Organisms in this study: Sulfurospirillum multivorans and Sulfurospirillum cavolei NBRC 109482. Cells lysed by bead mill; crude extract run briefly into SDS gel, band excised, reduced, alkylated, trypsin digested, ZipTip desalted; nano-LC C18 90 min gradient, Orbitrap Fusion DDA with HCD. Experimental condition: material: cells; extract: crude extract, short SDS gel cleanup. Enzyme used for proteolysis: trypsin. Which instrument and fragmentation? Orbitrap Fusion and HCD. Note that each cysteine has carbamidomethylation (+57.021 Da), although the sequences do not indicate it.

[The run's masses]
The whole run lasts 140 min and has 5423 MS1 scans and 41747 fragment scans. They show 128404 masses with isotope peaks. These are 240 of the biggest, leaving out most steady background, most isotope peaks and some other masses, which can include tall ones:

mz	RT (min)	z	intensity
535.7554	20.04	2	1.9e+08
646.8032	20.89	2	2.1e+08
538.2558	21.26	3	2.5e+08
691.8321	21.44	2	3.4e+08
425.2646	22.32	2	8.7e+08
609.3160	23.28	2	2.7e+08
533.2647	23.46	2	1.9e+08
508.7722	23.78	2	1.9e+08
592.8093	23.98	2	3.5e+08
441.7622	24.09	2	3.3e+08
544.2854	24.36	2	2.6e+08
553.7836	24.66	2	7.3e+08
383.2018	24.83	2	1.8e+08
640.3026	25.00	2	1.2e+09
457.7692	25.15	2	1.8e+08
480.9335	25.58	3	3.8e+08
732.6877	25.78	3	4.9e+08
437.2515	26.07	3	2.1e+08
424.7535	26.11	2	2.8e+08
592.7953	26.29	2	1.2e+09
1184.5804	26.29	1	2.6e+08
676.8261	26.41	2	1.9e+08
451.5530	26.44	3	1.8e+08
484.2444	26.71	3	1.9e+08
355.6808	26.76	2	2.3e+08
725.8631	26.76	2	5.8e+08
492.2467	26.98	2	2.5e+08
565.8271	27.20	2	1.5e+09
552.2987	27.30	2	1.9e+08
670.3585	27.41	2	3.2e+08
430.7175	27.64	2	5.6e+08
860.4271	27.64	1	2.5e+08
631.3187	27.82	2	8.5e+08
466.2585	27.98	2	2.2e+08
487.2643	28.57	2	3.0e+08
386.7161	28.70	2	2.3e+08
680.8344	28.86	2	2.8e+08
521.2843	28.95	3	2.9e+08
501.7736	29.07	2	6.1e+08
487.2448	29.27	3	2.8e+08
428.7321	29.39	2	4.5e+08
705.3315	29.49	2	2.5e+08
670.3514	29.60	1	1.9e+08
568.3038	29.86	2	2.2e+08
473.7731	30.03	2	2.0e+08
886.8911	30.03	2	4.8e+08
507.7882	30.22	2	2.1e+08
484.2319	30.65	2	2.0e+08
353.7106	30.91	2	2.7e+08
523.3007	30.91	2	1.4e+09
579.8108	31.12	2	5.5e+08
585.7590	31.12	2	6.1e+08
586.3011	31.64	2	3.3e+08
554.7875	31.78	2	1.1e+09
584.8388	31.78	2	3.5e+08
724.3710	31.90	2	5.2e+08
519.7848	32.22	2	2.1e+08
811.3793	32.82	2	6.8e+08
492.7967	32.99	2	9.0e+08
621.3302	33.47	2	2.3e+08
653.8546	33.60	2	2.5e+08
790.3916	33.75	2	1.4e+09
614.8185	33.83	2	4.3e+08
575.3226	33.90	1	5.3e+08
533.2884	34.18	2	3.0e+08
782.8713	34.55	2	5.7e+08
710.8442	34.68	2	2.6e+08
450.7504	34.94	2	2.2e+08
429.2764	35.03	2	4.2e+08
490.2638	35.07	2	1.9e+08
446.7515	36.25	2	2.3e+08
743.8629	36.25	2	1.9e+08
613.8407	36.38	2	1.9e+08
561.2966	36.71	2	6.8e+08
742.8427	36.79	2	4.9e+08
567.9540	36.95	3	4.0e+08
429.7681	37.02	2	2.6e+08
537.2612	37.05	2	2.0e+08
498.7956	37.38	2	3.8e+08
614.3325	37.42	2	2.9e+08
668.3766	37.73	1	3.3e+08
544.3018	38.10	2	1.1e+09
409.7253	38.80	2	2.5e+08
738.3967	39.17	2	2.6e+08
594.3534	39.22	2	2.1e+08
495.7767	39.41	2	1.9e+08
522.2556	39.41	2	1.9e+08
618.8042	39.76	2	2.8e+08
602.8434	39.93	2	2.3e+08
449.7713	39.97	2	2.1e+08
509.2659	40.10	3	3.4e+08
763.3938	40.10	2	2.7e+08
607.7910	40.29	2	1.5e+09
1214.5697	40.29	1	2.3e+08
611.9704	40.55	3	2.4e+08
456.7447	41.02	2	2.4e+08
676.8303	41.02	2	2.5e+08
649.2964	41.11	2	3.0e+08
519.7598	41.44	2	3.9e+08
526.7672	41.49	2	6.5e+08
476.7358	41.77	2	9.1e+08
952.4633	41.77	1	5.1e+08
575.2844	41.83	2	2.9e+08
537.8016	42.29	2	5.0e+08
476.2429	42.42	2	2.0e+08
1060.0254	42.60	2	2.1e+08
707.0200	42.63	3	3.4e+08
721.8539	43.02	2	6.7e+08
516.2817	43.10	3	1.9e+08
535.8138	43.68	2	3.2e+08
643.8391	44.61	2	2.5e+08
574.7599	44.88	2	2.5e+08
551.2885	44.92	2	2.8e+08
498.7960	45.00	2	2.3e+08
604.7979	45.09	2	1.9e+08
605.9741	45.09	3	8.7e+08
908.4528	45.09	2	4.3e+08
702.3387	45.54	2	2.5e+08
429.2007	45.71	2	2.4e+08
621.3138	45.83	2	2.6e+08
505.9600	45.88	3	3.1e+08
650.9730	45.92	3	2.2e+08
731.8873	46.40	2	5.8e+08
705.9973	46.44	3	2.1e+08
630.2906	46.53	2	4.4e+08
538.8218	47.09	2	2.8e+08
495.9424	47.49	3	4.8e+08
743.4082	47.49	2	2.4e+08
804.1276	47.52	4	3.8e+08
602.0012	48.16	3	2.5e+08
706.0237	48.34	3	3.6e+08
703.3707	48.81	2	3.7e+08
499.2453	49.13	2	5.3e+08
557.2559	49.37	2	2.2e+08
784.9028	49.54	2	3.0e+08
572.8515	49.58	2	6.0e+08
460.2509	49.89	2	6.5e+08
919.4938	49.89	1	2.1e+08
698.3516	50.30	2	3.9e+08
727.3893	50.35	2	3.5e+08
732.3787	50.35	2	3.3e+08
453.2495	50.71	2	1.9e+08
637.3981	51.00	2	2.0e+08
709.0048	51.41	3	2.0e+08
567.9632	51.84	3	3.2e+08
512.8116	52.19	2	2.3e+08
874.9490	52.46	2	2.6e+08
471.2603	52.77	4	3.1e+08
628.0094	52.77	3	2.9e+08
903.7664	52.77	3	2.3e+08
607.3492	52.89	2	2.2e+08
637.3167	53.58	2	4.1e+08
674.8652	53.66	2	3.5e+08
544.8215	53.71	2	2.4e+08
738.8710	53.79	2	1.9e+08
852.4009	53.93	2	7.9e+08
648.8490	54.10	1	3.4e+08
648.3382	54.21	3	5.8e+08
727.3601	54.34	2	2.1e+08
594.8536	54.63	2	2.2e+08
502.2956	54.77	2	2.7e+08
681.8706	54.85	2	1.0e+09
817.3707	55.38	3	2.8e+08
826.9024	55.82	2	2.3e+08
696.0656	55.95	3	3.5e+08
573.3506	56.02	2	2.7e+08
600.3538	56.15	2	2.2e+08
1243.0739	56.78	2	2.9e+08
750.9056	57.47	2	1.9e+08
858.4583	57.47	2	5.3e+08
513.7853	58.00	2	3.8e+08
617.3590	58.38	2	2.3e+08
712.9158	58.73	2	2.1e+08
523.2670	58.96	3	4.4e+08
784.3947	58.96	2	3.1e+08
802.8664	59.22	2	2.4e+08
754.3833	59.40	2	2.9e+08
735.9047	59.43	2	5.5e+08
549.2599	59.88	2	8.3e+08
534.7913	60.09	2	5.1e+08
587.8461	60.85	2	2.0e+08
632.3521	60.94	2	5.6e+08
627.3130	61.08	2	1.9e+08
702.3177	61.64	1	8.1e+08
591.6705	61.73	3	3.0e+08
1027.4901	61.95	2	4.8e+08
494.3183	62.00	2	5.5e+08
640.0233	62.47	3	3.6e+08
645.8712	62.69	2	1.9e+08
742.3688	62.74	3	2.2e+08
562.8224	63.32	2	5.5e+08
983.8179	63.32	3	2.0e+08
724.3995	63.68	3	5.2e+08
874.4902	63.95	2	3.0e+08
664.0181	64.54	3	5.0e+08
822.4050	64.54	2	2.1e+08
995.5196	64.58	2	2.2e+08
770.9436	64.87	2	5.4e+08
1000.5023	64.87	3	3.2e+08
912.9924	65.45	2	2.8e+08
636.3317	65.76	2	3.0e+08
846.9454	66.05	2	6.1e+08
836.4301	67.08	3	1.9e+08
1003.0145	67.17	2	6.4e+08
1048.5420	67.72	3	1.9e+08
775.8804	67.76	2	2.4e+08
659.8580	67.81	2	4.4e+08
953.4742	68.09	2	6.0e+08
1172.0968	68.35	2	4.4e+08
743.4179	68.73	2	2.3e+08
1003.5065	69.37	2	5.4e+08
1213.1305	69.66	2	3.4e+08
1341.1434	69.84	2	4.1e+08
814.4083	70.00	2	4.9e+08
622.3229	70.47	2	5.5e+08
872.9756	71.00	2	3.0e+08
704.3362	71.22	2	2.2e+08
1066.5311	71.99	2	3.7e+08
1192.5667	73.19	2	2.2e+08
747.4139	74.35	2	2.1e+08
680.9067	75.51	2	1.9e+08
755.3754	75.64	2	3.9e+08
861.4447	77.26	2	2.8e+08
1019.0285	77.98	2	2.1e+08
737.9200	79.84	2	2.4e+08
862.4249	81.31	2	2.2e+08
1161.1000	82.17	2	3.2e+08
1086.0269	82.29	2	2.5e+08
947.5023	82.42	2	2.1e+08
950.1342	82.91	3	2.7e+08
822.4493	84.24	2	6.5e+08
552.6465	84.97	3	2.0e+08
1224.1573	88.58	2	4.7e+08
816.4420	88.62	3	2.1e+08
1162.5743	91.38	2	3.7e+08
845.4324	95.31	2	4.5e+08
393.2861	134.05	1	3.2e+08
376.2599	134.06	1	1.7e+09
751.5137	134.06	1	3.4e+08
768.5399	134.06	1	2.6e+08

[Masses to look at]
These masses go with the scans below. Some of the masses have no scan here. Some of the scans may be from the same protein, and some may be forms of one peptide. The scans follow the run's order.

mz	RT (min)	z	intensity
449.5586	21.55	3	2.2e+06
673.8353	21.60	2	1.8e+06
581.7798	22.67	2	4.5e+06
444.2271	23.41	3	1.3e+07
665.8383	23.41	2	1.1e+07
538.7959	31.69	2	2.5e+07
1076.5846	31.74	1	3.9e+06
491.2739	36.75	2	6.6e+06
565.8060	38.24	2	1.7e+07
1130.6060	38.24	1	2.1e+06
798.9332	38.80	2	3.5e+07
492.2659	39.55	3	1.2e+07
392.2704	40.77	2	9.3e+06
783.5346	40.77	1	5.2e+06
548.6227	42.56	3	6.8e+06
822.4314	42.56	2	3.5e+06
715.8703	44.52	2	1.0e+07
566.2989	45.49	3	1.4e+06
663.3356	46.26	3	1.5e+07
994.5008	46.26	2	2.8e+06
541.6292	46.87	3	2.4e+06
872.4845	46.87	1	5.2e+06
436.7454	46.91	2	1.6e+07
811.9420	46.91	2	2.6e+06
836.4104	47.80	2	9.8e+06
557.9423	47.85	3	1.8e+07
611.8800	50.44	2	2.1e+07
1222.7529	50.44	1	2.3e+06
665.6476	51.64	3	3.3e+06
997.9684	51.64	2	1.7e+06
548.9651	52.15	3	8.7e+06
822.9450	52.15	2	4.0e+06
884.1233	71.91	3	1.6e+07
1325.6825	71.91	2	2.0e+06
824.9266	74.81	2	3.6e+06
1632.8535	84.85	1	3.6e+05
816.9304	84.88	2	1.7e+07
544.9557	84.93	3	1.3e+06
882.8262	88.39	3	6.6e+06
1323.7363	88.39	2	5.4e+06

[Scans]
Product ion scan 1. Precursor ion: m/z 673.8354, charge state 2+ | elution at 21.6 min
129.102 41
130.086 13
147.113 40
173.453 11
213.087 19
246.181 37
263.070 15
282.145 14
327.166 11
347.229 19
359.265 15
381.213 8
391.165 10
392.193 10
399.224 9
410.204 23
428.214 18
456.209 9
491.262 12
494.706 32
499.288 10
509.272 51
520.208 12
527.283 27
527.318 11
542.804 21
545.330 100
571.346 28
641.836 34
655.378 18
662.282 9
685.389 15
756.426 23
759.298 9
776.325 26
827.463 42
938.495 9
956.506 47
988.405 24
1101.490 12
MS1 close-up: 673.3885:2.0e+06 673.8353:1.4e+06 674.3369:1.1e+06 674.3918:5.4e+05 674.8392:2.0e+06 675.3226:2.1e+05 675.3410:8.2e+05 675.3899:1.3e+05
Interpretation: M(ox)DKEAANPDLVK
Probability correct: 99%
Lower-ranked matches: none close
Source protein: Translation initiation factor IF-2 (infB, A0AA86AJJ8)
Peak assignments:
y(1) 147.113
y(2) 246.181
y(3) 359.265
y(5) 571.346
y(6) 685.389
y(7) 756.426
y(8) 827.463
y(9) 956.506
y(10)^2 542.804
b(2) 263.070
b(3) 391.165
b(4) 520.208
b(6) 662.282
b(7) 776.325
b(9) 988.405
b(9)^2 494.706
b(10) 1101.490
y(1)-H2O 129.102
y(1)-NH3 130.086
y(9)-H2O 938.495
b(3)-CH4SO 327.166
b(4)-CH4SO 456.209
b(7)-NH3 759.298
precursor-CH4SO^2 641.836
int(PD) 213.087

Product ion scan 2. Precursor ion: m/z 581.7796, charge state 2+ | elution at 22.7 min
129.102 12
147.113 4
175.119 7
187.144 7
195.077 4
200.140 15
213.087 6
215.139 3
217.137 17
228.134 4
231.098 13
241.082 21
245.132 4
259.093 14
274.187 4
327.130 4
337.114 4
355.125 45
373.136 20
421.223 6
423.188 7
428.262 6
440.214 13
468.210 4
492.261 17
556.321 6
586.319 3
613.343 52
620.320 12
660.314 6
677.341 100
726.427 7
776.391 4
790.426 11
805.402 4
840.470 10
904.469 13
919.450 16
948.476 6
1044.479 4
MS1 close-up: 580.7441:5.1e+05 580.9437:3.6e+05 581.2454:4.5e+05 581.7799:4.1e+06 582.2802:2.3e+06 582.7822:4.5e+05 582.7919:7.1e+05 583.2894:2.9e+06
Interpretation: EENIGQAM(ox)VR
Probability correct: 99%
Lower-ranked matches: none close
Source protein: Translation initiation factor IF-2 (infB, A0AA86AJJ8)
Peak assignments:
y(1) 175.119
y(2) 274.187
y(3) 421.223
y(4) 492.261
y(5) 620.320
y(6) 677.341
y(7) 790.426
y(8) 904.469
b(2) 259.093
b(3) 373.136
y(4)-CH4SO 428.262
y(5)-CH4SO 556.321
y(6)-CH4SO 613.343
y(6)-NH3 660.314
y(7)-CH4SO 726.427
y(8)-CH4SO 840.470
b(2)-H2O 241.082
b(3)-H2O 355.125
b(4)-H2O 468.210
a(2) 231.098
int(NI-CO) 200.140
int(NI) 228.134

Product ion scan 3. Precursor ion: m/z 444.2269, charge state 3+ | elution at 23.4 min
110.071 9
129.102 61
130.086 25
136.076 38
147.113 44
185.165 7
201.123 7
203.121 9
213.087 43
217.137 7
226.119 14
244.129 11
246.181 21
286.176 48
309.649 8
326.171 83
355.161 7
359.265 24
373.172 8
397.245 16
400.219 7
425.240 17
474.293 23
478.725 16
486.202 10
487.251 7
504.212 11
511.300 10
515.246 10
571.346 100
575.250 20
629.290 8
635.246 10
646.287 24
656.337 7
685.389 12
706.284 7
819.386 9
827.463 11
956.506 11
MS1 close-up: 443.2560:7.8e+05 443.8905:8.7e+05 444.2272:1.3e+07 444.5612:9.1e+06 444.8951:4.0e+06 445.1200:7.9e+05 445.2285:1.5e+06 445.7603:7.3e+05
Against scan 1, the neutral mass is about 16.00 Da lighter. The peaks in common include scan 1's y(1), y(2), y(3), y(5), y(6), y(8) and y(9). Shifted by that mass: scan 1's b(4) to 504.212, b(6) to 646.287.
Interpretation: MDKEAANPDLVK
Probability correct: 99%
Lower-ranked matches: none close
Source protein: Translation initiation factor IF-2 (infB, A0AA86AJJ8)
Peak assignments:
y(1) 147.113
y(2) 246.181
y(3) 359.265
y(4) 474.293
y(5) 571.346
y(5)^2 286.176
y(6) 685.389
y(8) 827.463
y(9) 956.506
b(4) 504.212
b(5) 575.250
b(6) 646.287
y(1)-H2O 129.102
y(1)-NH3 130.086
b(4)-H2O 486.202
int(PD) 213.087
int(DK) 244.129
int(PDL) 326.171
int(DKE-H2O) 355.161
int(DKE) 373.172
int(KEAA) 400.219
int(PDLV) 425.240

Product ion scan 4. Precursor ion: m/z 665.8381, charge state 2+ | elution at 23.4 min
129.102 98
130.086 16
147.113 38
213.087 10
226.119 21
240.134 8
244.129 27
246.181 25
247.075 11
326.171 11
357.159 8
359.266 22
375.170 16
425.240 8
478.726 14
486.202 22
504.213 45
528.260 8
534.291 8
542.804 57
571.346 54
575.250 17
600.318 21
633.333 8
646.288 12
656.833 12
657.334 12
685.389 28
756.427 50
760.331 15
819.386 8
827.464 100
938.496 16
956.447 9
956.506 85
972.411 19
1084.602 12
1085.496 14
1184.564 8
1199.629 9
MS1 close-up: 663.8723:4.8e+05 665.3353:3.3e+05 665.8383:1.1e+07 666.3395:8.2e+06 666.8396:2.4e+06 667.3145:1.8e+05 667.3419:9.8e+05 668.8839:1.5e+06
Same neutral mass as scan 3, in a different charge state and at about the same time. Recurring here: that scan's b(6), y(1), y(2), y(3), y(5), y(6), y(8) and y(9).
Interpretation: MDKEAANPDLVK
Probability correct: 99%
Lower-ranked matches: none close
Source protein: Translation initiation factor IF-2 (infB, A0AA86AJJ8)
Peak assignments:
y(1) 147.113
y(2) 246.181
y(3) 359.266
y(5) 571.346
y(6) 685.389
y(7) 756.427
y(8) 827.464
y(9) 956.506
y(10) 1084.602
y(10)^2 542.804
y(11) 1199.629
y(11)^2 600.318
b(2) 247.075
b(3) 375.170
b(4) 504.213
b(5) 575.250
b(6) 646.288
b(7) 760.331
b(9) 972.411
b(10) 1085.496
b(11) 1184.564
y(1)-H2O 129.102
y(1)-NH3 130.086
y(9)-H2O 938.496
y(10)-NH3^2 534.291
b(3)-H2O 357.159
b(4)-H2O 486.202
precursor-H2O^2 656.833
int(PD) 213.087
int(DK) 244.129
int(PDL) 326.171
int(PDLV) 425.240
precursor-H2O^2 13C 657.334

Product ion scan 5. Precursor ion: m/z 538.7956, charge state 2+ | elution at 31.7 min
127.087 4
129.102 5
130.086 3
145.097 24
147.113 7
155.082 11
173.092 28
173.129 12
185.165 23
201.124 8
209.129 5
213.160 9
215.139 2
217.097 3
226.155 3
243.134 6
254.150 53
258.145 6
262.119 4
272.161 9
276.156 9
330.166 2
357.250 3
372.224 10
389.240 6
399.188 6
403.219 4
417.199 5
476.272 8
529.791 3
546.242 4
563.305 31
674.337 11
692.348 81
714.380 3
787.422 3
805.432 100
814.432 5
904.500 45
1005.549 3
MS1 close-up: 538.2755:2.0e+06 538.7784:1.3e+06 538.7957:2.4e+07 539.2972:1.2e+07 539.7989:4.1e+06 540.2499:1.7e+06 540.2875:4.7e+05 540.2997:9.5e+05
Interpretation: ATVIESSLEK
Probability correct: 99%
Lower-ranked matches: none close
Source protein: Translation initiation factor IF-2 (infB, A0AA86AJJ8)
Peak assignments:
y(1) 147.113
y(2) 276.156
y(3) 389.240
y(4) 476.272
y(5) 563.305
y(6) 692.348
y(7) 805.432
y(7)^2 403.219
y(8) 904.500
y(9) 1005.549
b(2) 173.092
b(3) 272.161
y(1)-H2O 129.102
y(1)-NH3 130.086
y(2)-H2O 258.145
y(6)-H2O 674.337
y(7)-H2O 787.422
b(2)-H2O 155.082
b(3)-H2O 254.150
a(2) 145.097
precursor-H2O^2 529.791
int(TV-CO) 173.129
int(VI-CO) 185.165
int(TV) 201.124
int(VI) 213.160
int(IE-CO) 215.139
int(IE) 243.134
int(IES) 330.166
int(IESS) 417.199

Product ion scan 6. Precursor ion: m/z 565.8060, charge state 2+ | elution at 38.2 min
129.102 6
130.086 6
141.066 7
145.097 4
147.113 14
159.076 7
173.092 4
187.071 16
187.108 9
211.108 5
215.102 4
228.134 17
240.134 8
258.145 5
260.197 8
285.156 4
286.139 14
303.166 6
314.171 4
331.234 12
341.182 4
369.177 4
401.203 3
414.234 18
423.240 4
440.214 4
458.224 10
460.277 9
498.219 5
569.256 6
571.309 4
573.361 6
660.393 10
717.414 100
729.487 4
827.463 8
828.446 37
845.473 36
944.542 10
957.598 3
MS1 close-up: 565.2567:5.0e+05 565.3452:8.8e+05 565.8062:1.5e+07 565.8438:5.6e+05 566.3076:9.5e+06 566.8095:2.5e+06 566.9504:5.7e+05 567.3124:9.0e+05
Interpretation: ADVQGSLEAIK
Probability correct: 99%
Lower-ranked matches: none close
Source protein: Translation initiation factor IF-2 (infB, A0AA86AJJ8)
Peak assignments:
y(1) 147.113
y(2) 260.197
y(3) 331.234
y(4) 460.277
y(5) 573.361
y(6) 660.393
y(7) 717.414
y(8) 845.473
y(8)^2 423.240
y(9) 944.542
b(2) 187.071
b(3) 286.139
y(1)-H2O 129.102
y(1)-NH3 130.086
y(8)-H2O 827.463
y(8)-NH3 828.446
y(8)-H2O^2 414.234
a(2) 159.076
a(3) 258.145
int(DV-CO) 187.108
int(DV) 215.102
int(VQ) 228.134
int(VQG) 285.156
int(LEA) 314.171
int(SLEA) 401.203

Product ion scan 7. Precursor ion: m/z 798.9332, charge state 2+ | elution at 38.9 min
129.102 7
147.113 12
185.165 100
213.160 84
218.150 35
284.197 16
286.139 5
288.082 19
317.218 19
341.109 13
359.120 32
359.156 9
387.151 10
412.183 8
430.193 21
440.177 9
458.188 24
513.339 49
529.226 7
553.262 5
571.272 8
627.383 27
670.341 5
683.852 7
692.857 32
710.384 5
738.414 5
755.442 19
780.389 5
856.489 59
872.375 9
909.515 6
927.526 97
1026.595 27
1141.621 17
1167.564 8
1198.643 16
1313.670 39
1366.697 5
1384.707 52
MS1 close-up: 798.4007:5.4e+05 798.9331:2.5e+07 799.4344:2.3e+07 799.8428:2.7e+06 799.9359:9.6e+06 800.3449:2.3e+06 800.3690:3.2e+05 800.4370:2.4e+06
Interpretation: unidentified

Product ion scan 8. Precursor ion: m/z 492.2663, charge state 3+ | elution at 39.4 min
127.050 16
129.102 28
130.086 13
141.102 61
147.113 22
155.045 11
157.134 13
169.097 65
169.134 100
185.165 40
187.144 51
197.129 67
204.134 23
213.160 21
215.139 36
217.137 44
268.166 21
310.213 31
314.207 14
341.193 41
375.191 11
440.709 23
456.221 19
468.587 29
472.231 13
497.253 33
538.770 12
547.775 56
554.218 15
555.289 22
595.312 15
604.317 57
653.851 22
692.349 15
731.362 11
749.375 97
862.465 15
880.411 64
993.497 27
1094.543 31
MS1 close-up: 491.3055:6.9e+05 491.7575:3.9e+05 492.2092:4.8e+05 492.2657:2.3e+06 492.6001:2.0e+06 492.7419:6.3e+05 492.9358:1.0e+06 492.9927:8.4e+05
Interpretation: APVITIMGHVDHGK
Probability correct: 99%
Lower-ranked matches: none close
Source protein: Translation initiation factor IF-2 (infB, A0AA86AJJ8)
Peak assignments:
y(1) 147.113
y(2) 204.134
y(3) 341.193
y(4) 456.221
y(5) 555.289
y(6) 692.349
y(7) 749.375
y(7)^2 375.191
y(8) 880.411
y(8)^2 440.709
y(9) 993.497
y(9)^2 497.253
y(10) 1094.543
y(10)^2 547.775
y(11)^2 604.317
y(12)^2 653.851
y(13)^3 468.587
b(2) 169.097
b(3) 268.166
y(1)-H2O 129.102
y(1)-NH3 130.086
y(7)-H2O 731.362
y(10)-H2O^2 538.770
y(11)-H2O^2 595.312
a(2) 141.102
int(PV-CO) 169.134
int(VI-CO) 185.165
int(IT-CO) 187.144
int(PV) 197.129
int(VI) 213.160
int(IT) 215.139
int(PVI) 310.213
int(VIT) 314.207

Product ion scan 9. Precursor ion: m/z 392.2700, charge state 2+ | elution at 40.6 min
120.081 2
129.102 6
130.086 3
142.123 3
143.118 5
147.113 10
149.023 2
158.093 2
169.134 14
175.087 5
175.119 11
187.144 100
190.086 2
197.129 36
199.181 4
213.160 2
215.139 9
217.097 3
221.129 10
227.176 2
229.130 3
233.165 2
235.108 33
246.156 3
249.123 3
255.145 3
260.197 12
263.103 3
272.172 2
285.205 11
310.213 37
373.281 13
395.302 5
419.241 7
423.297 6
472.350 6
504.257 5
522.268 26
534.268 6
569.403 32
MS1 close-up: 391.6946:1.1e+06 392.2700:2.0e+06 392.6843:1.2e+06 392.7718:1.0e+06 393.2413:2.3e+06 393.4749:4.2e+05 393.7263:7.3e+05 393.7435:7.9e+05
Interpretation: TLPVIIK
Probability correct: 99%
Lower-ranked matches: none close
Source protein: Translation initiation factor IF-2 (infB, A0AA86AJJ8)
Peak assignments:
y(1) 147.113
y(2) 260.197
y(3) 373.281
y(4) 472.350
y(5) 569.403
y(5)^2 285.205
b(2) 215.139
y(1)-H2O 129.102
y(1)-NH3 130.086
b(2)-H2O 197.129
a(2) 187.144
int(II-CO) 199.181
int(VI) 213.160
int(II) 227.176
int(LPV) 310.213
int(LPVI) 423.297

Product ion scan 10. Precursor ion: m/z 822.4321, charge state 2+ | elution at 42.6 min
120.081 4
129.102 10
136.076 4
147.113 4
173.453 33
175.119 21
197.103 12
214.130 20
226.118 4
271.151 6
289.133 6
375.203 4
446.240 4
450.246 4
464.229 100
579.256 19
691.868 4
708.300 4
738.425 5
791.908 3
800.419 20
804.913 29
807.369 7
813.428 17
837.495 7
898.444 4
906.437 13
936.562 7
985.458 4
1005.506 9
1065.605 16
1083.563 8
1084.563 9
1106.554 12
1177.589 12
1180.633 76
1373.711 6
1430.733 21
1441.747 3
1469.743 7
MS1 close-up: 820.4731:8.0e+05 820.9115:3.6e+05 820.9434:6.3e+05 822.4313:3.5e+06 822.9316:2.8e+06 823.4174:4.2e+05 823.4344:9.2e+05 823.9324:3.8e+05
Interpretation: GRGPVATVVVEDGTMR
Probability correct: 99%
Lower-ranked matches: none close
Source protein: Translation initiation factor IF-2 (infB, A0AA86AJJ8)
Peak assignments:
y(1) 175.119
y(4) 464.229
y(5) 579.256
y(6) 708.300
y(7) 807.369
y(8) 906.437
y(9) 1005.506
y(10) 1106.554
y(11) 1177.589
y(13) 1373.711
y(14) 1430.733
b(2) 214.130
b(3) 271.151
b(8) 738.425
b(9) 837.495
b(10) 936.562
b(11) 1065.605
b(12) 1180.633
b(15) 1469.743
y(2)-NH3 289.133
b(2)-NH3 197.103
b(5)-NH3 450.246
a(15) 1441.747
precursor-H2O^2 813.428

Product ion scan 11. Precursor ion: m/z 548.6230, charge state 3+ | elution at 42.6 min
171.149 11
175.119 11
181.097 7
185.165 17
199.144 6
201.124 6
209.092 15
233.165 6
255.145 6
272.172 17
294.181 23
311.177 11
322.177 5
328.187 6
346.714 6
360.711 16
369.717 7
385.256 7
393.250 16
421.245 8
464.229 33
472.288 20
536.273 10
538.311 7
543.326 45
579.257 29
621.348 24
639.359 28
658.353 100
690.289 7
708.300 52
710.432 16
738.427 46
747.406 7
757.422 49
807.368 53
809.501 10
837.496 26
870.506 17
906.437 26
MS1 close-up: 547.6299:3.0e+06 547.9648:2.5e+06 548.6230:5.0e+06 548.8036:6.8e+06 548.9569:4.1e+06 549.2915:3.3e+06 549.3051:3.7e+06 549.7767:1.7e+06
The same neutral mass as scan 10, in a different charge state and at about the same time. The peaks in common include scan 10's b(8), b(9), y(1), y(4), y(5), y(6), y(7) and y(8).
Interpretation: GRGPVATVVVEDGTMR
Probability correct: 99%
Lower-ranked matches: none close
Source protein: Translation initiation factor IF-2 (infB, A0AA86AJJ8)
Peak assignments:
y(1) 175.119
y(4) 464.229
y(5) 579.257
y(6) 708.300
y(7) 807.368
y(8) 906.437
b(6) 538.311
b(7) 639.359
b(8) 738.427
b(8)^2 369.717
b(9) 837.496
y(6)-H2O 690.289
b(7)-H2O 621.348
b(7)-H2O^2 311.177
b(8)-H2O^2 360.711
a(8) 710.432
a(9) 809.501
int(VV-CO) 171.149
int(VV) 199.144
int(TV) 201.124
int(VVE) 328.187

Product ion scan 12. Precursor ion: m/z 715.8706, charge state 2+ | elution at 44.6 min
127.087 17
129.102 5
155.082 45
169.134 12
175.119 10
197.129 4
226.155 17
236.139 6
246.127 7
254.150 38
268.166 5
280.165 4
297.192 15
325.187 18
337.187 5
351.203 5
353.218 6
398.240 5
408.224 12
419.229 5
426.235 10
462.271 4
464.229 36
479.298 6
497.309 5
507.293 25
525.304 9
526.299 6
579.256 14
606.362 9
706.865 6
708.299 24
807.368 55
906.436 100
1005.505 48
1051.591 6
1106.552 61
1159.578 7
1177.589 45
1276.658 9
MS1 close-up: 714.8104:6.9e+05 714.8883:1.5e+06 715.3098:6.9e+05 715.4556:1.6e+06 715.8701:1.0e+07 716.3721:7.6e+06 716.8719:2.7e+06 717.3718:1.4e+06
Against scan 11, the neutral mass is about 213.12 Da lighter. Recurring here: that scan's y(1), y(4), y(5), y(6), y(7) and y(8). Moved by the same mass: that scan's b(6) to 325.187 (b(4) here), b(7) to 426.235 (b(5) here), b(8) to 525.304 (b(6) here).
Interpretation: GPVATVVVEDGTMR
Probability correct: 99%
Lower-ranked matches: none close
Source protein: Translation initiation factor IF-2 (infB, A0AA86AJJ8)
Peak assignments:
y(1) 175.119
y(4) 464.229
y(5) 579.256
y(6) 708.299
y(7) 807.368
y(8) 906.436
y(9) 1005.505
y(10) 1106.552
y(11) 1177.589
y(12) 1276.658
b(2) 155.082
b(3) 254.150
b(4) 325.187
b(5) 426.235
b(6) 525.304
y(11)-H2O 1159.578
b(3)-H2O 236.139
b(5)-H2O 408.224
b(6)-H2O 507.293
b(7)-H2O 606.362
a(2) 127.087
a(3) 226.155
a(4) 297.192
a(5) 398.240
a(6) 497.309
precursor-H2O^2 706.865
int(PV-CO) 169.134
int(PV) 197.129
int(PVA) 268.166

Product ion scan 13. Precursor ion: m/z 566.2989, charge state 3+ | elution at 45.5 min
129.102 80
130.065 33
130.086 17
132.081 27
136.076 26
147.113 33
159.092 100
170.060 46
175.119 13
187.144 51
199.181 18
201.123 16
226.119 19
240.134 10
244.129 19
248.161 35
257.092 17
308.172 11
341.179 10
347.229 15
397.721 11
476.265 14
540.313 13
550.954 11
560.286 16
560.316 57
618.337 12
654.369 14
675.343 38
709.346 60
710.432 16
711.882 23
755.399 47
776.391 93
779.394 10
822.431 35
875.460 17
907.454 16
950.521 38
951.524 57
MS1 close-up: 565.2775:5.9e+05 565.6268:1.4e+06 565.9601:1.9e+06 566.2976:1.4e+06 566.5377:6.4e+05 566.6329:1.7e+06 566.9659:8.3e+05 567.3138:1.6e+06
Interpretation: LGHIAGCIVTDGTINR
Probability correct: 90%
Lower-ranked matches: none close
Source protein: Translation initiation factor IF-2 (infB, A0AA86AJJ8)
Peak assignments:
y(1) 175.119
y(5) 560.316
y(6) 675.343
y(7) 776.391
y(8) 875.460
b(3) 308.172
b(7) 709.346
b(8) 822.431

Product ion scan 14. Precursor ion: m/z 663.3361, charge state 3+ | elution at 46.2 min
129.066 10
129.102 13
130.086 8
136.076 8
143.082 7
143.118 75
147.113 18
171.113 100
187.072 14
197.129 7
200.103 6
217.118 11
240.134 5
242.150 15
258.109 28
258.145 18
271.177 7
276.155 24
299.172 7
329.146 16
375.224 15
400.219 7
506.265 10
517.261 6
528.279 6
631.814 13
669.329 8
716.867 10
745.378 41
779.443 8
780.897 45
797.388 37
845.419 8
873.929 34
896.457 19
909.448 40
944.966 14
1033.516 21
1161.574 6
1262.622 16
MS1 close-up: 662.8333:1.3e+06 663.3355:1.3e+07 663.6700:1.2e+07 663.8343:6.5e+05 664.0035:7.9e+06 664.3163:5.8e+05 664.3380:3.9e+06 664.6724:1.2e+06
Interpretation: VAAGEAGGITQHVGAYMVEK
Probability correct: 99%
Lower-ranked matches: none close
Source protein: Translation initiation factor IF-2 (infB, A0AA86AJJ8)
Peak assignments:
y(1) 147.113
y(2) 276.155
y(3) 375.224
y(4) 506.265
y(5) 669.329
y(7) 797.388
y(8) 896.457
y(9) 1033.516
y(9)^2 517.261
y(10) 1161.574
y(11) 1262.622
y(11)^2 631.814
y(13)^2 716.867
y(14)^2 745.378
y(15)^2 780.897
y(16)^2 845.419
y(17)^2 873.929
y(18)^2 909.448
y(19)^2 944.966
b(2) 171.113
b(3) 242.150
b(4) 299.172
y(1)-H2O 129.102
y(1)-NH3 130.086
y(2)-H2O 258.145
a(2) 143.118
a(4) 271.177
int(AG) 129.066
int(AA) 143.082
int(GE) 187.072
int(AAG) 200.103
int(AGE) 258.109
int(AAGE) 329.146
int(GITQ) 400.219
Imm-Y 136.076

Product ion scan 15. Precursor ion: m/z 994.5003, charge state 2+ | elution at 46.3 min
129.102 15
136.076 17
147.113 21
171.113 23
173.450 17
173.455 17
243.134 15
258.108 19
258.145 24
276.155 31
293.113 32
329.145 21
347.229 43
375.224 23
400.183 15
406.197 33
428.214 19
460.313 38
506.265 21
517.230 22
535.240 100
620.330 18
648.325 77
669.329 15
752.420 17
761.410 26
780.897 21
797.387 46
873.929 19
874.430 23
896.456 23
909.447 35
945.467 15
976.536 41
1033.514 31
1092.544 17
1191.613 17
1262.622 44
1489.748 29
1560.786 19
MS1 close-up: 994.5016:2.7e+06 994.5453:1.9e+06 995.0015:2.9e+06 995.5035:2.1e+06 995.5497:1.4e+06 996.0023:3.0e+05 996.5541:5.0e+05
Same neutral mass as scan 14, in a different charge state and at about the same time. The peaks in common include that scan's y(5), y(7), y(8), y(9), y(11), y(15)^2, y(17)^2 and y(18)^2.
Interpretation: VAAGEAGGITQHVGAYMVEK
Probability correct: 99%
Lower-ranked matches: none close
Source protein: Translation initiation factor IF-2 (infB, A0AA86AJJ8)
Peak assignments:
y(1) 147.113
y(2) 276.155
y(3) 375.224
y(4) 506.265
y(5) 669.329
y(7) 797.387
y(8) 896.456
y(9) 1033.514
y(11) 1262.622
y(14) 1489.748
y(15) 1560.786
y(15)^2 780.897
y(17)^2 873.929
y(18)^2 909.447
b(2) 171.113
b(5) 428.214
b(12) 1092.544
b(13) 1191.613
y(1)-H2O 129.102
y(2)-H2O 258.145
int(AGE) 258.108
int(AAGE) 329.145
Imm-Y 136.076
y(17)^2 13C 874.430

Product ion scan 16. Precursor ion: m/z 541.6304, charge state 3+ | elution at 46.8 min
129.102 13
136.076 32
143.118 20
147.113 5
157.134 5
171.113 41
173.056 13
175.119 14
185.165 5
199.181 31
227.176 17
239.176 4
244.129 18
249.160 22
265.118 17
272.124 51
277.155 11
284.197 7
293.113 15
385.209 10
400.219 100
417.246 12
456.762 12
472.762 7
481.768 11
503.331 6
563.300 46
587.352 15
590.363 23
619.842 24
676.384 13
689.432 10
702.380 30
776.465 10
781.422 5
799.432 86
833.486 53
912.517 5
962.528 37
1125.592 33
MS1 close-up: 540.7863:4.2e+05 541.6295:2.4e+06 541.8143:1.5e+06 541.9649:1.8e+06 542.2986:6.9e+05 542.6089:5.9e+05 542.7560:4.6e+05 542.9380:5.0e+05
Interpretation: DGVIIYEGSVSSLKR
Probability correct: 99%
Lower-ranked matches: none close
Source protein: Translation initiation factor IF-2 (infB, A0AA86AJJ8)
Peak assignments:
y(1) 175.119
y(4) 503.331
y(5) 590.363
y(6) 689.432
y(7) 776.465
y(8) 833.486
y(8)^2 417.246
y(9) 962.528
y(9)^2 481.768
y(10) 1125.592
y(10)^2 563.300
y(11)^2 619.842
y(12)^2 676.384
b(2) 173.056
b(3) 272.124
b(4) 385.209
y(9)-H2O^2 472.762
a(3) 244.129
int(II-CO) 199.181
int(II) 227.176
int(IY-CO) 249.160
int(YE-CO) 265.118
int(IY) 277.155
int(YE) 293.113
Imm-Y 136.076

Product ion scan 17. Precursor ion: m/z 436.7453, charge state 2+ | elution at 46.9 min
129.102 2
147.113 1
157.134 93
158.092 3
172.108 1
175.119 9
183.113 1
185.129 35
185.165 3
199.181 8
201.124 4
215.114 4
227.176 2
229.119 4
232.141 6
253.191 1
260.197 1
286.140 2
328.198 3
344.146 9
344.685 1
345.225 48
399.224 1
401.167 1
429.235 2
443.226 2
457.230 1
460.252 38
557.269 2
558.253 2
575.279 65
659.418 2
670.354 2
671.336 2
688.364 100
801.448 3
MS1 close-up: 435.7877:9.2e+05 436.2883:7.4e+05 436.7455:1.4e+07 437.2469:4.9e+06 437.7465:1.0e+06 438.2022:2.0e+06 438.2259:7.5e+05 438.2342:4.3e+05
Interpretation: ALLDDLGR
Probability correct: 99%
Lower-ranked matches: none close
Source protein: Translation initiation factor IF-2 (infB, A0AA86AJJ8)
Peak assignments:
y(1) 175.119
y(2) 232.141
y(3) 345.225
y(4) 460.252
y(5) 575.279
y(6) 688.364
y(6)^2 344.685
y(7) 801.448
b(2) 185.129
y(1)-NH3 158.092
y(2)-NH3 215.114
y(3)-NH3 328.198
y(4)-NH3 443.226
y(5)-H2O 557.269
y(5)-NH3 558.253
y(6)-H2O 670.354
y(6)-NH3 671.336
a(2) 157.134
int(LL-CO) 199.181
int(LD-CO) 201.124
int(LL) 227.176
int(LD) 229.119
int(DLG) 286.140
int(LDD) 344.146
int(DDLG) 401.167
int(LLDD) 457.230

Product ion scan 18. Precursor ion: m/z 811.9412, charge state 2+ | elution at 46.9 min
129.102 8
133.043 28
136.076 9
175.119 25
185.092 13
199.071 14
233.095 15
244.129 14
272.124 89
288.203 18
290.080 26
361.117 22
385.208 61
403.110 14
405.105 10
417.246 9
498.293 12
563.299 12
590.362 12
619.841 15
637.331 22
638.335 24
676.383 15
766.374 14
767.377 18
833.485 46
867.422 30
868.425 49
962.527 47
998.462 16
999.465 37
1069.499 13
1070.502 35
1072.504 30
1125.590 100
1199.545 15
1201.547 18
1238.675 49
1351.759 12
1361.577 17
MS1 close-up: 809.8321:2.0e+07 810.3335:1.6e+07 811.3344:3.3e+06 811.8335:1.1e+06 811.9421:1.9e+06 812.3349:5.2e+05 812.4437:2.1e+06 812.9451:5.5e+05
Same neutral mass as scan 16, in a different charge state and at about the same time. Recurring here: scan 16's y(5), y(8), y(8)^2, y(9), y(10), y(10)^2, y(11)^2 and y(12)^2.
Interpretation: DGVIIYEGSVSSLKR
Probability correct: 99%
Lower-ranked matches: none close
Source protein: Translation initiation factor IF-2 (infB, A0AA86AJJ8)
Peak assignments:
y(1) 175.119
y(5) 590.362
y(8) 833.485
y(8)^2 417.246
y(9) 962.527
y(10) 1125.590
y(10)^2 563.299
y(11) 1238.675
y(11)^2 619.841
y(12) 1351.759
y(12)^2 676.383
b(3) 272.124
b(4) 385.208
b(5) 498.293
a(3) 244.129
Imm-Y 136.076

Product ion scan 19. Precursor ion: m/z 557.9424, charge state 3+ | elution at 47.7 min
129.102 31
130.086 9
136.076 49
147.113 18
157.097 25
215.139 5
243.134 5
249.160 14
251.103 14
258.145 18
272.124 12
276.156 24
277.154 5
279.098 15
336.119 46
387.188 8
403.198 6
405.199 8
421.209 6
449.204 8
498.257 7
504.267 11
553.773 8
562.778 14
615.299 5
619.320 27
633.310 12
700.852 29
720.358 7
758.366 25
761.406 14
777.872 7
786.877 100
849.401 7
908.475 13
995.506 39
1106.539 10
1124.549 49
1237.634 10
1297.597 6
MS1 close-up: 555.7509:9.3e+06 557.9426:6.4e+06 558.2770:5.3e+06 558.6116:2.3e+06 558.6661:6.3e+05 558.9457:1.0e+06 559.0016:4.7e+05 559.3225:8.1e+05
Interpretation: VGDYIESFKEVEEK
Probability correct: 99%
Lower-ranked matches: none close
Source protein: Translation initiation factor IF-2 (infB, A0AA86AJJ8)
Peak assignments:
y(1) 147.113
y(2) 276.156
y(3) 405.199
y(4) 504.267
y(5) 633.310
y(6) 761.406
y(7) 908.475
y(8) 995.506
y(8)^2 498.257
y(9) 1124.549
y(9)^2 562.778
y(10) 1237.634
y(10)^2 619.320
y(11)^2 700.852
y(12)^2 758.366
y(13)^2 786.877
b(2) 157.097
b(3) 272.124
y(1)-NH3 130.086
y(2)-H2O 258.145
y(3)-H2O 387.188
y(5)-H2O 615.299
y(9)-H2O 1106.539
y(9)-H2O^2 553.773
y(13)-H2O^2 777.872
a(2) 129.102
int(IE-CO) 215.139
int(IE) 243.134
int(YI-CO) 249.160
int(DY-CO) 251.103
int(YI) 277.154
int(DY) 279.098
int(GDY) 336.119
int(GDYI) 449.204
Imm-Y 136.076

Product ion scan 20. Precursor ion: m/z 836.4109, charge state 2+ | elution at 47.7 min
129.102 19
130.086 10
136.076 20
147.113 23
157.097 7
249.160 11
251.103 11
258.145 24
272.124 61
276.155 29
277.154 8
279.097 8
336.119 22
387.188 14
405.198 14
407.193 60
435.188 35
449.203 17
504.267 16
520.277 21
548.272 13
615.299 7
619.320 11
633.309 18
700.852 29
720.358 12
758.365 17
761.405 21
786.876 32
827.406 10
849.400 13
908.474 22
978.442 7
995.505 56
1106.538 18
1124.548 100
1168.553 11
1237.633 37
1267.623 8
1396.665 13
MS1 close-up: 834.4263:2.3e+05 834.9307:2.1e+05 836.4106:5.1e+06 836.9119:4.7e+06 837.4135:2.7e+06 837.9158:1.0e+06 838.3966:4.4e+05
Same neutral mass as scan 19, at another charge and at about the same time. The peaks in common include scan 19's y(7), y(8), y(9), y(10), y(10)^2, y(11)^2, y(12)^2 and y(13)^2.
Interpretation: VGDYIESFKEVEEK
Probability correct: 99%
Lower-ranked matches: none close
Source protein: Translation initiation factor IF-2 (infB, A0AA86AJJ8)
Peak assignments:
y(1) 147.113
y(2) 276.155
y(3) 405.198
y(4) 504.267
y(5) 633.309
y(6) 761.405
y(7) 908.474
y(8) 995.505
y(9) 1124.548
y(10) 1237.633
y(10)^2 619.320
y(11)^2 700.852
y(12)^2 758.365
y(13)^2 786.876
b(2) 157.097
b(3) 272.124
b(4) 435.188
b(5) 548.272
b(10) 1168.553
b(11) 1267.623
b(12) 1396.665
y(1)-NH3 130.086
y(2)-H2O 258.145
y(3)-H2O 387.188
y(5)-H2O 615.299
y(9)-H2O 1106.538
a(2) 129.102
a(4) 407.193
a(5) 520.277
precursor-H2O^2 827.406
int(YI-CO) 249.160
int(DY-CO) 251.103
int(YI) 277.154
int(DY) 279.097
int(GDY) 336.119
int(GDYI) 449.203
Imm-Y 136.076

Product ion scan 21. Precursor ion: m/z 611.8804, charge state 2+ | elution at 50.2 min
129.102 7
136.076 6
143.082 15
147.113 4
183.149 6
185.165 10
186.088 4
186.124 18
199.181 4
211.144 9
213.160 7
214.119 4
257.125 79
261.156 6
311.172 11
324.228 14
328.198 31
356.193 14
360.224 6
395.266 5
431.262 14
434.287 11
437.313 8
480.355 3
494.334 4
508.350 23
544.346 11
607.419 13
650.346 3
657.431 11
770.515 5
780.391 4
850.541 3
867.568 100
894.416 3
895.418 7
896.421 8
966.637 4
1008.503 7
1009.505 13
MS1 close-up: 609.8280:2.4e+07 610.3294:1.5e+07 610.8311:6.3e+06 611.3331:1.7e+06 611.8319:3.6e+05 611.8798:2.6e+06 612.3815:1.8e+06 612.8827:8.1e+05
Interpretation: AANVPIIIAVNK
Probability correct: 99%
Lower-ranked matches: none close
Source protein: Translation initiation factor IF-2 (infB, A0AA86AJJ8)
Peak assignments:
y(1) 147.113
y(2) 261.156
y(3) 360.224
y(4) 431.262
y(5) 544.346
y(6) 657.431
y(7) 770.515
y(8) 867.568
y(8)^2 434.287
y(9) 966.637
b(2) 143.082
b(3) 257.125
b(4) 356.193
y(1)-H2O 129.102
y(8)-NH3 850.541
a(4) 328.198
int(PI-CO) 183.149
int(AN) 186.088
int(NV-CO) 186.124
int(PI) 211.144
int(NV) 214.119
int(NVP) 311.172
int(PII) 324.228
int(PIII) 437.313
int(PIIIA) 508.350
int(PIIIAV) 607.419

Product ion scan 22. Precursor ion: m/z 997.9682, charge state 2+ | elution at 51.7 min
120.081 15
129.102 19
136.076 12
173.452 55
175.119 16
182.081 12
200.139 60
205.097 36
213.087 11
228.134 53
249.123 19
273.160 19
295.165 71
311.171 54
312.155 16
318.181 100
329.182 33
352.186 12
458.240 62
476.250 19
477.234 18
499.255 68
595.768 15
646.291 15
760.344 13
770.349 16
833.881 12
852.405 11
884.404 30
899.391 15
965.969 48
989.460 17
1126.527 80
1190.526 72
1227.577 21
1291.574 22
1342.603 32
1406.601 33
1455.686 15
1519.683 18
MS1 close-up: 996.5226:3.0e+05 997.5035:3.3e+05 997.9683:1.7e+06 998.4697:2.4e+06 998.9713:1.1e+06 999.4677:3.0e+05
Interpretation: NITFIDTPGHEAFTEM(ox)R
Probability correct: 99%
Lower-ranked matches: none close
Source protein: Translation initiation factor IF-2 (infB, A0AA86AJJ8)
Peak assignments:
y(1) 175.119
y(6) 770.349
y(7) 899.391
y(10) 1190.526
y(10)^2 595.768
y(11) 1291.574
y(11)^2 646.291
y(12) 1406.601
y(13) 1519.683
y(13)^2 760.344
y(14)^2 833.881
y(15)^2 884.404
b(2) 228.134
b(3) 329.182
b(4) 476.250
y(10)-CH4SO 1126.527
y(11)-CH4SO 1227.577
y(12)-CH4SO 1342.603
y(13)-CH4SO 1455.686
y(15)-CH4SO^2 852.405
b(3)-H2O 311.171
b(3)-NH3 312.155
b(4)-H2O 458.240
a(2) 200.139
precursor-CH4SO^2 965.969
precursor-NH3^2 989.460
int(TF) 249.123
int(TFID) 477.234
Imm-F 120.081

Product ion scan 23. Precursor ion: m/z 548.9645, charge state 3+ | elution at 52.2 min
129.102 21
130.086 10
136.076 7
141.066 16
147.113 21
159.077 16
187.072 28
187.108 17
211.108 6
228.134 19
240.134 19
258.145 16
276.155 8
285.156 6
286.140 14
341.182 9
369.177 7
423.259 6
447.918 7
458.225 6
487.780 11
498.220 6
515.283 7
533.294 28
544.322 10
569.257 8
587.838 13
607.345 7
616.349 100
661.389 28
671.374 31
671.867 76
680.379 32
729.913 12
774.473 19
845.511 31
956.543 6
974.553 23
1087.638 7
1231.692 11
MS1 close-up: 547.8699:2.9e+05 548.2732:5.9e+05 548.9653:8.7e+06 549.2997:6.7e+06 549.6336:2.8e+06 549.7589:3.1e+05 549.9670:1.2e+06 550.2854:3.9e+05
Compared with scan 6, this peptide measures about 514.27 Da heavier. Shared peaks include that scan's b(2), b(3) and y(1). Moved by the same mass: that scan's y(2) to 774.473 (y(7) here), y(3) to 845.511 (y(8) here), y(4) to 974.553 (y(9) here), y(5) to 1087.638 (y(10) here), y(7) to 1231.692 (y(12) here).
Interpretation: ADVQGSLEAIKGSLEK
Probability correct: 99%
Lower-ranked matches: none close
Source protein: Translation initiation factor IF-2 (infB, A0AA86AJJ8)
Peak assignments:
y(1) 147.113
y(2) 276.155
y(5) 533.294
y(6) 661.389
y(7) 774.473
y(8) 845.511
y(8)^2 423.259
y(9) 974.553
y(9)^2 487.780
y(10) 1087.638
y(10)^2 544.322
y(11)^2 587.838
y(12) 1231.692
y(12)^2 616.349
y(13)^2 680.379
y(14)^2 729.913
b(2) 187.072
b(3) 286.140
y(1)-H2O 129.102
y(1)-NH3 130.086
y(5)-H2O 515.283
y(9)-H2O 956.543
y(12)-H2O^2 607.345
y(13)-H2O^2 671.374
y(13)-NH3^2 671.867
a(2) 159.077
a(3) 258.145
int(VQ) 228.134
int(VQG) 285.156

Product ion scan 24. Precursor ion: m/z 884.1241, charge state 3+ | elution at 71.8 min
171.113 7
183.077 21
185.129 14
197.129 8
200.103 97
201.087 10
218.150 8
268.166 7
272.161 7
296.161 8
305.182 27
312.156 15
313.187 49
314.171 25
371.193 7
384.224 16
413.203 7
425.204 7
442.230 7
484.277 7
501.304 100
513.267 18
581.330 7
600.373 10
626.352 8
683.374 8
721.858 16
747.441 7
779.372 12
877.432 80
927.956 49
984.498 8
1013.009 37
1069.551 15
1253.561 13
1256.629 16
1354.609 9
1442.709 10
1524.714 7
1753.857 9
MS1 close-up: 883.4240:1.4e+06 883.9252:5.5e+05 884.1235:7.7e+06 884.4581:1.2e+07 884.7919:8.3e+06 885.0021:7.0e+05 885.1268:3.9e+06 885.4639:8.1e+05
Interpretation: AQLAELGITPVDWGGEHEFVPVSAK
Probability correct: 99%
Lower-ranked matches: none close
Source protein: Translation initiation factor IF-2 (infB, A0AA86AJJ8)
Peak assignments:
y(2) 218.150
y(3) 305.182
y(5) 501.304
y(6) 600.373
y(7) 747.441
y(12) 1256.629
y(13) 1442.709
y(13)^2 721.858
y(14)^2 779.372
y(16) 1753.857
y(16)^2 877.432
y(17)^2 927.956
y(18)^2 984.498
y(19)^2 1013.009
y(20)^2 1069.551
b(2) 200.103
b(3) 313.187
b(4) 384.224
b(5) 513.267
b(6) 626.352
b(7) 683.374
y(5)-NH3 484.277
b(2)-NH3 183.077
b(3)-NH3 296.161
int(LG) 171.113
int(LA) 185.129
int(PV) 197.129
int(AE) 201.087
int(GIT) 272.161
int(PVD) 312.156
int(LAE) 314.171
int(AELG) 371.193
int(TPVD) 413.203
int(QLAE) 442.230

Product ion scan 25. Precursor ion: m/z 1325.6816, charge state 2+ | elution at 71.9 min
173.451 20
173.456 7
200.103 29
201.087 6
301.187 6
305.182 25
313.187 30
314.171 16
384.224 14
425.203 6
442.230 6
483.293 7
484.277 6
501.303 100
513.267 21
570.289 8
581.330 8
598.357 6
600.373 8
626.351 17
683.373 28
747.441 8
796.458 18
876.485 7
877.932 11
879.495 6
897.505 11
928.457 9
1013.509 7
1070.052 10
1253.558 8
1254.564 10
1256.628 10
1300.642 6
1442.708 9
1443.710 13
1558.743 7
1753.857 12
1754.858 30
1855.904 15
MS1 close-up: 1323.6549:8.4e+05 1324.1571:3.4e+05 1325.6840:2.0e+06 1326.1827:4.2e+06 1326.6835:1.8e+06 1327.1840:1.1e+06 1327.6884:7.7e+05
Same neutral mass as scan 24, at another charge and at about the same time. The peaks in common include scan 24's b(7), y(3), y(5), y(6), y(7), y(12), y(13) and y(16).
Interpretation: AQLAELGITPVDWGGEHEFVPVSAK
Probability correct: 99%
Lower-ranked matches: none close
Source protein: Translation initiation factor IF-2 (infB, A0AA86AJJ8)
Peak assignments:
y(3) 305.182
y(5) 501.303
y(6) 600.373
y(7) 747.441
y(8) 876.485
y(12) 1256.628
y(13) 1442.708
y(16) 1753.857
b(2) 200.103
b(3) 313.187
b(4) 384.224
b(5) 513.267
b(6) 626.351
b(7) 683.373
b(8) 796.458
b(9) 897.505
y(5)-H2O 483.293
y(5)-NH3 484.277
b(9)-H2O 879.495
a(6) 598.357
int(AE) 201.087
int(LAE) 314.171
int(QLAE) 442.230
y(13) 13C 1443.710

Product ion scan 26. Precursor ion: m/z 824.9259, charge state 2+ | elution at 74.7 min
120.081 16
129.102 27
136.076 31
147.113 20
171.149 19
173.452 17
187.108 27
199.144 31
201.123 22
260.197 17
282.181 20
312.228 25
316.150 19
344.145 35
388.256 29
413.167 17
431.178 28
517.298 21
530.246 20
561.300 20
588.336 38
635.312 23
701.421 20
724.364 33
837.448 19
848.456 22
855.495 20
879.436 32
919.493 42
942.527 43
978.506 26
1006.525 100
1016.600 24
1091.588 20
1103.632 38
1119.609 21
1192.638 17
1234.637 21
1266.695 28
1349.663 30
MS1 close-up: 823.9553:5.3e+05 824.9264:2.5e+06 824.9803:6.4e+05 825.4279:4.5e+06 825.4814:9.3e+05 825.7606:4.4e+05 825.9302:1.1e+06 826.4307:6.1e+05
Interpretation: VSLDDLSAM(ox)IAEGALK
Probability correct: 99%
Lower-ranked matches: none close
Source protein: Translation initiation factor IF-2 (infB, A0AA86AJJ8)
Peak assignments:
y(1) 147.113
y(2) 260.197
y(4) 388.256
y(5) 517.298
y(6) 588.336
y(7) 701.421
y(8) 848.456
y(9) 919.493
y(10) 1006.525
y(11) 1119.609
y(12) 1234.637
y(13) 1349.663
b(2) 187.108
b(5) 530.246
y(1)-H2O 129.102
y(9)-CH4SO 855.495
y(10)-CH4SO 942.527
b(3)-H2O 282.181
int(SL) 201.123
int(SLD) 316.150
int(LDD) 344.145
int(SLDD) 431.178

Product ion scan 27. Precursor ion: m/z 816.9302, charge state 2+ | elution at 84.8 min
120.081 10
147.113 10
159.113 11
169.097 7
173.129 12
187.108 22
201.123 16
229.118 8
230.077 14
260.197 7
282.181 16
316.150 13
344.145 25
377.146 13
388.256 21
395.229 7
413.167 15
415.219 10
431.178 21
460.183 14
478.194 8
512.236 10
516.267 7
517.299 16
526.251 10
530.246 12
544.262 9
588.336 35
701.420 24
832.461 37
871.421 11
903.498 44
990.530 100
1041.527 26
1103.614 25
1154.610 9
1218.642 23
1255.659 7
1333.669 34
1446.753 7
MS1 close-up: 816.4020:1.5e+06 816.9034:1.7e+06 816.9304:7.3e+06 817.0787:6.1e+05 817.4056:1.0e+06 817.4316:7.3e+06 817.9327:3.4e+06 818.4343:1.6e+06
Relative to scan 26, this peptide measures about 15.99 Da lighter. The peaks in common include scan 26's b(2), b(5), y(1), y(2), y(4), y(5), y(6) and y(7). Shifted by that mass: that scan's y(8) to 832.461, y(9) to 903.498, y(10) to 990.530, y(11) to 1103.614, y(12) to 1218.642.
Interpretation: VSLDDLSAMIAEGALK
Probability correct: 99%
Lower-ranked matches: none close
Source protein: Translation initiation factor IF-2 (infB, A0AA86AJJ8)
Peak assignments:
y(1) 147.113
y(2) 260.197
y(4) 388.256
y(5) 517.299
y(6) 588.336
y(7) 701.420
y(8) 832.461
y(9) 903.498
y(10) 990.530
y(11) 1103.614
y(12) 1218.642
y(13) 1333.669
y(14) 1446.753
b(2) 187.108
b(4) 415.219
b(5) 530.246
b(2)-H2O 169.097
b(3)-H2O 282.181
b(5)-H2O 512.236
a(2) 159.113
int(SL-CO) 173.129
int(SL) 201.123
int(LD) 229.118
int(SLD) 316.150
int(LDD) 344.145
int(SLDD) 431.178
Likely interfering peptide: NDFTIGIFDDVTFK/2 at m/z 816.40, with b(2) 230.077, b(3) 377.146, y(3) 395.229, b(4) 478.194, y(7) 871.421, y(9) 1041.527, y(10) 1154.610, y(11) 1255.659

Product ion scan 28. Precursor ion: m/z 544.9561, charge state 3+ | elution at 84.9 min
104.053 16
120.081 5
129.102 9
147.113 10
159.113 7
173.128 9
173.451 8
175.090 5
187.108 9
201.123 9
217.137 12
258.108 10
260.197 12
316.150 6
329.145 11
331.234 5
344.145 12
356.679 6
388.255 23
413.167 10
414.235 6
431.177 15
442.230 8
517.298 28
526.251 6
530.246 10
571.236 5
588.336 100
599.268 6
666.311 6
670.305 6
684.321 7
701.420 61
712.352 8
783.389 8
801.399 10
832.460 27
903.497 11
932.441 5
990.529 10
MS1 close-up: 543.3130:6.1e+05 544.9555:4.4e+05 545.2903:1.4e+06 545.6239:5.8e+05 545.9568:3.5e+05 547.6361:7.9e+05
The same neutral mass as scan 27, in a different charge state and at about the same time. Shared peaks include that scan's y(2), y(4), y(5), y(6), y(7), y(8), y(9) and y(10).
Interpretation: VSLDDLSAMIAEGALK
Probability correct: 99%
Lower-ranked matches: none close
Source protein: Translation initiation factor IF-2 (infB, A0AA86AJJ8)
Peak assignments:
y(1) 147.113
y(2) 260.197
y(3) 331.234
y(4) 388.255
y(5) 517.298
y(6) 588.336
y(7) 701.420
y(8) 832.460
y(9) 903.497
y(10) 990.529
b(2) 187.108
b(5) 530.246
b(8) 801.399
b(9) 932.441
y(1)-H2O 129.102
b(7)-H2O 712.352
b(8)-H2O 783.389
a(2) 159.113
int(SL-CO) 173.128
int(SL) 201.123
int(AEG) 258.108
int(SLD) 316.150
int(AEGA) 329.145
int(LDD) 344.145
int(SLDD) 431.177
Imm-M 104.053

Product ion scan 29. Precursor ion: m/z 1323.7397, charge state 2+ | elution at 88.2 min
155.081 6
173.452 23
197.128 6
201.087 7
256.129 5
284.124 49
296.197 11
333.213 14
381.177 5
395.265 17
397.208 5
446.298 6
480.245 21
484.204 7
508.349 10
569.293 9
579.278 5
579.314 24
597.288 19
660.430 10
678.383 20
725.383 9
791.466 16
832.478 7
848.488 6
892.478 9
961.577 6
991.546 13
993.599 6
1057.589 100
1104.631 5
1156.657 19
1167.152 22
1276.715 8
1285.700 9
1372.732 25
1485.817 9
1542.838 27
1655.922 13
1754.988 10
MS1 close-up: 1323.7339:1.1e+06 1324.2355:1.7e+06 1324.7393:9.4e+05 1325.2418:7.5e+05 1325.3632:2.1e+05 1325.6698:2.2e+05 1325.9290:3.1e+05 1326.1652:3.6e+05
Interpretation: EALPGEPVVVLGLSEVPGAGDTLISVK
Probability correct: 99%
Lower-ranked matches: none close
Source protein: Translation initiation factor IF-2 (infB, A0AA86AJJ8)
Peak assignments:
y(3) 333.213
y(4) 446.298
y(6) 660.430
y(8) 832.478
y(11) 1057.589
y(12) 1156.657
y(13) 1285.700
y(14) 1372.732
y(15) 1485.817
y(16) 1542.838
y(17) 1655.922
y(18) 1754.988
y(24)^2 1167.152
b(2) 201.087
b(6) 597.288
b(9) 892.478
b(10) 991.546
b(11) 1104.631
b(6)-H2O 579.278
a(6) 569.293
int(PG) 155.081
int(PV) 197.128
int(PGE) 284.124
int(PVV) 296.197
int(PGEP) 381.177
int(PVVV) 395.265
int(LPGE) 397.208
int(PGEPV) 480.245
int(PVVVL) 508.349
int(PGEPVV) 579.314

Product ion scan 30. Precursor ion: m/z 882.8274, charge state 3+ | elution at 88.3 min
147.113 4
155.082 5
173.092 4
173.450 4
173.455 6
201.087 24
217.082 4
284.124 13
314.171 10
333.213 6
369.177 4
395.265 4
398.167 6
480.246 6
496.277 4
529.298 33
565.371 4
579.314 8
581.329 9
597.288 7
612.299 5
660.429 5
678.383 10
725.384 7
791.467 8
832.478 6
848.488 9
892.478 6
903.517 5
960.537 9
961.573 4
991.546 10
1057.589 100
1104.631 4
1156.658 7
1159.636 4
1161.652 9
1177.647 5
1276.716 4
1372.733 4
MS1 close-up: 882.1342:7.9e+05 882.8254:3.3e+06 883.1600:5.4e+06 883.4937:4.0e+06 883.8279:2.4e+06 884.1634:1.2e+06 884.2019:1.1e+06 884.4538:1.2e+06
The same neutral mass as scan 29, at another charge and at about the same time. Shared peaks include that scan's b(10), b(11), y(3), y(6), y(8), y(11), y(12) and y(14).
Interpretation: EALPGEPVVVLGLSEVPGAGDTLISVK
Probability correct: 98%
Lower-ranked matches: none close
Source protein: Translation initiation factor IF-2 (infB, A0AA86AJJ8)
Peak assignments:
y(1) 147.113
y(3) 333.213
y(6) 660.429
y(8) 832.478
y(9) 903.517
y(10) 960.537
y(11) 1057.589
y(11)^2 529.298
y(12) 1156.658
y(14) 1372.733
b(2) 201.087
b(3) 314.171
b(6) 597.288
b(9) 892.478
b(10) 991.546
b(11) 1104.631
b(12) 1161.652
a(2) 173.092
int(PG) 155.082
int(SE) 217.082
int(PGE) 284.124
int(PVVV) 395.265
int(PGAGD) 398.167
int(PGEPV) 480.246
int(PVVVLG) 565.371
int(PGEPVV) 579.314

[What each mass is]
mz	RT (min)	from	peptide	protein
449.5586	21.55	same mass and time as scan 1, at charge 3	M(ox)DKEAANPDLVK	infB
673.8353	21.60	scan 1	M(ox)DKEAANPDLVK	infB
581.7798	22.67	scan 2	EENIGQAM(ox)VR	infB
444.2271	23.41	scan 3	MDKEAANPDLVK	infB
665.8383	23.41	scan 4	MDKEAANPDLVK	infB
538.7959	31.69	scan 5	ATVIESSLEK	infB
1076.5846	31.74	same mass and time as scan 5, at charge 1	ATVIESSLEK	infB
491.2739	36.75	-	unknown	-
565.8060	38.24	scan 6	ADVQGSLEAIK	infB
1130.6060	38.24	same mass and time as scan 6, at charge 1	ADVQGSLEAIK	infB
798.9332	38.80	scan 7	unknown	-
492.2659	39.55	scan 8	APVITIMGHVDHGK	infB
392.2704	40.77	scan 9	TLPVIIK	infB
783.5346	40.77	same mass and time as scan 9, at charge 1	TLPVIIK	infB
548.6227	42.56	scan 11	GRGPVATVVVEDGTMR	infB
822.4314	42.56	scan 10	GRGPVATVVVEDGTMR	infB
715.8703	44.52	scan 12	GPVATVVVEDGTMR	infB
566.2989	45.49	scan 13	LGHIAGCIVTDGTINR	infB
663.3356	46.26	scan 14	VAAGEAGGITQHVGAYMVEK	infB
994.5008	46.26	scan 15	VAAGEAGGITQHVGAYMVEK	infB
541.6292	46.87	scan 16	DGVIIYEGSVSSLKR	infB
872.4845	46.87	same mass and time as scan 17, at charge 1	ALLDDLGR	infB
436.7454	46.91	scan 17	ALLDDLGR	infB
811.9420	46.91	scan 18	DGVIIYEGSVSSLKR	infB
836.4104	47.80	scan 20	VGDYIESFKEVEEK	infB
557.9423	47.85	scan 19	VGDYIESFKEVEEK	infB
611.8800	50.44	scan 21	AANVPIIIAVNK	infB
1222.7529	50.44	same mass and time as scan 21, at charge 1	AANVPIIIAVNK	infB
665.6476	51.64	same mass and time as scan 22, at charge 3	NITFIDTPGHEAFTEM(ox)R	infB
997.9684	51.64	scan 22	NITFIDTPGHEAFTEM(ox)R	infB
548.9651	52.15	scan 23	ADVQGSLEAIKGSLEK	infB
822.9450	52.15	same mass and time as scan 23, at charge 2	ADVQGSLEAIKGSLEK	infB
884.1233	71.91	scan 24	AQLAELGITPVDWGGEHEFVPVSAK	infB
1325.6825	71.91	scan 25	AQLAELGITPVDWGGEHEFVPVSAK	infB
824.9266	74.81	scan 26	VSLDDLSAM(ox)IAEGALK	infB
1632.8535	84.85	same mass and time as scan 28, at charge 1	VSLDDLSAMIAEGALK	infB
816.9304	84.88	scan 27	VSLDDLSAMIAEGALK	infB
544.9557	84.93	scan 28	VSLDDLSAMIAEGALK	infB
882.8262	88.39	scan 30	EALPGEPVVVLGLSEVPGAGDTLISVK	infB
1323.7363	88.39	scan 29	EALPGEPVVVLGLSEVPGAGDTLISVK	infB

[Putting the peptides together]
- Scans 1, 2, 3, 4, 5, 6, 8, 9, 10, 11, 12, 13, 14, 15, 16, 17, 18, 19, 20, 21, 22, 23, 24, 25, 26, 27, 28, 29 and 30: 19 peptides of Translation initiation factor IF-2 (infB, A0AA86AJJ8). These scans cover residues 386-399, 411-430, 434-450, 483-531, 562-587, 603-610, 614-640, 667-705, 788-797, 805-820, 829-843 and 869-882 of its 885 residues.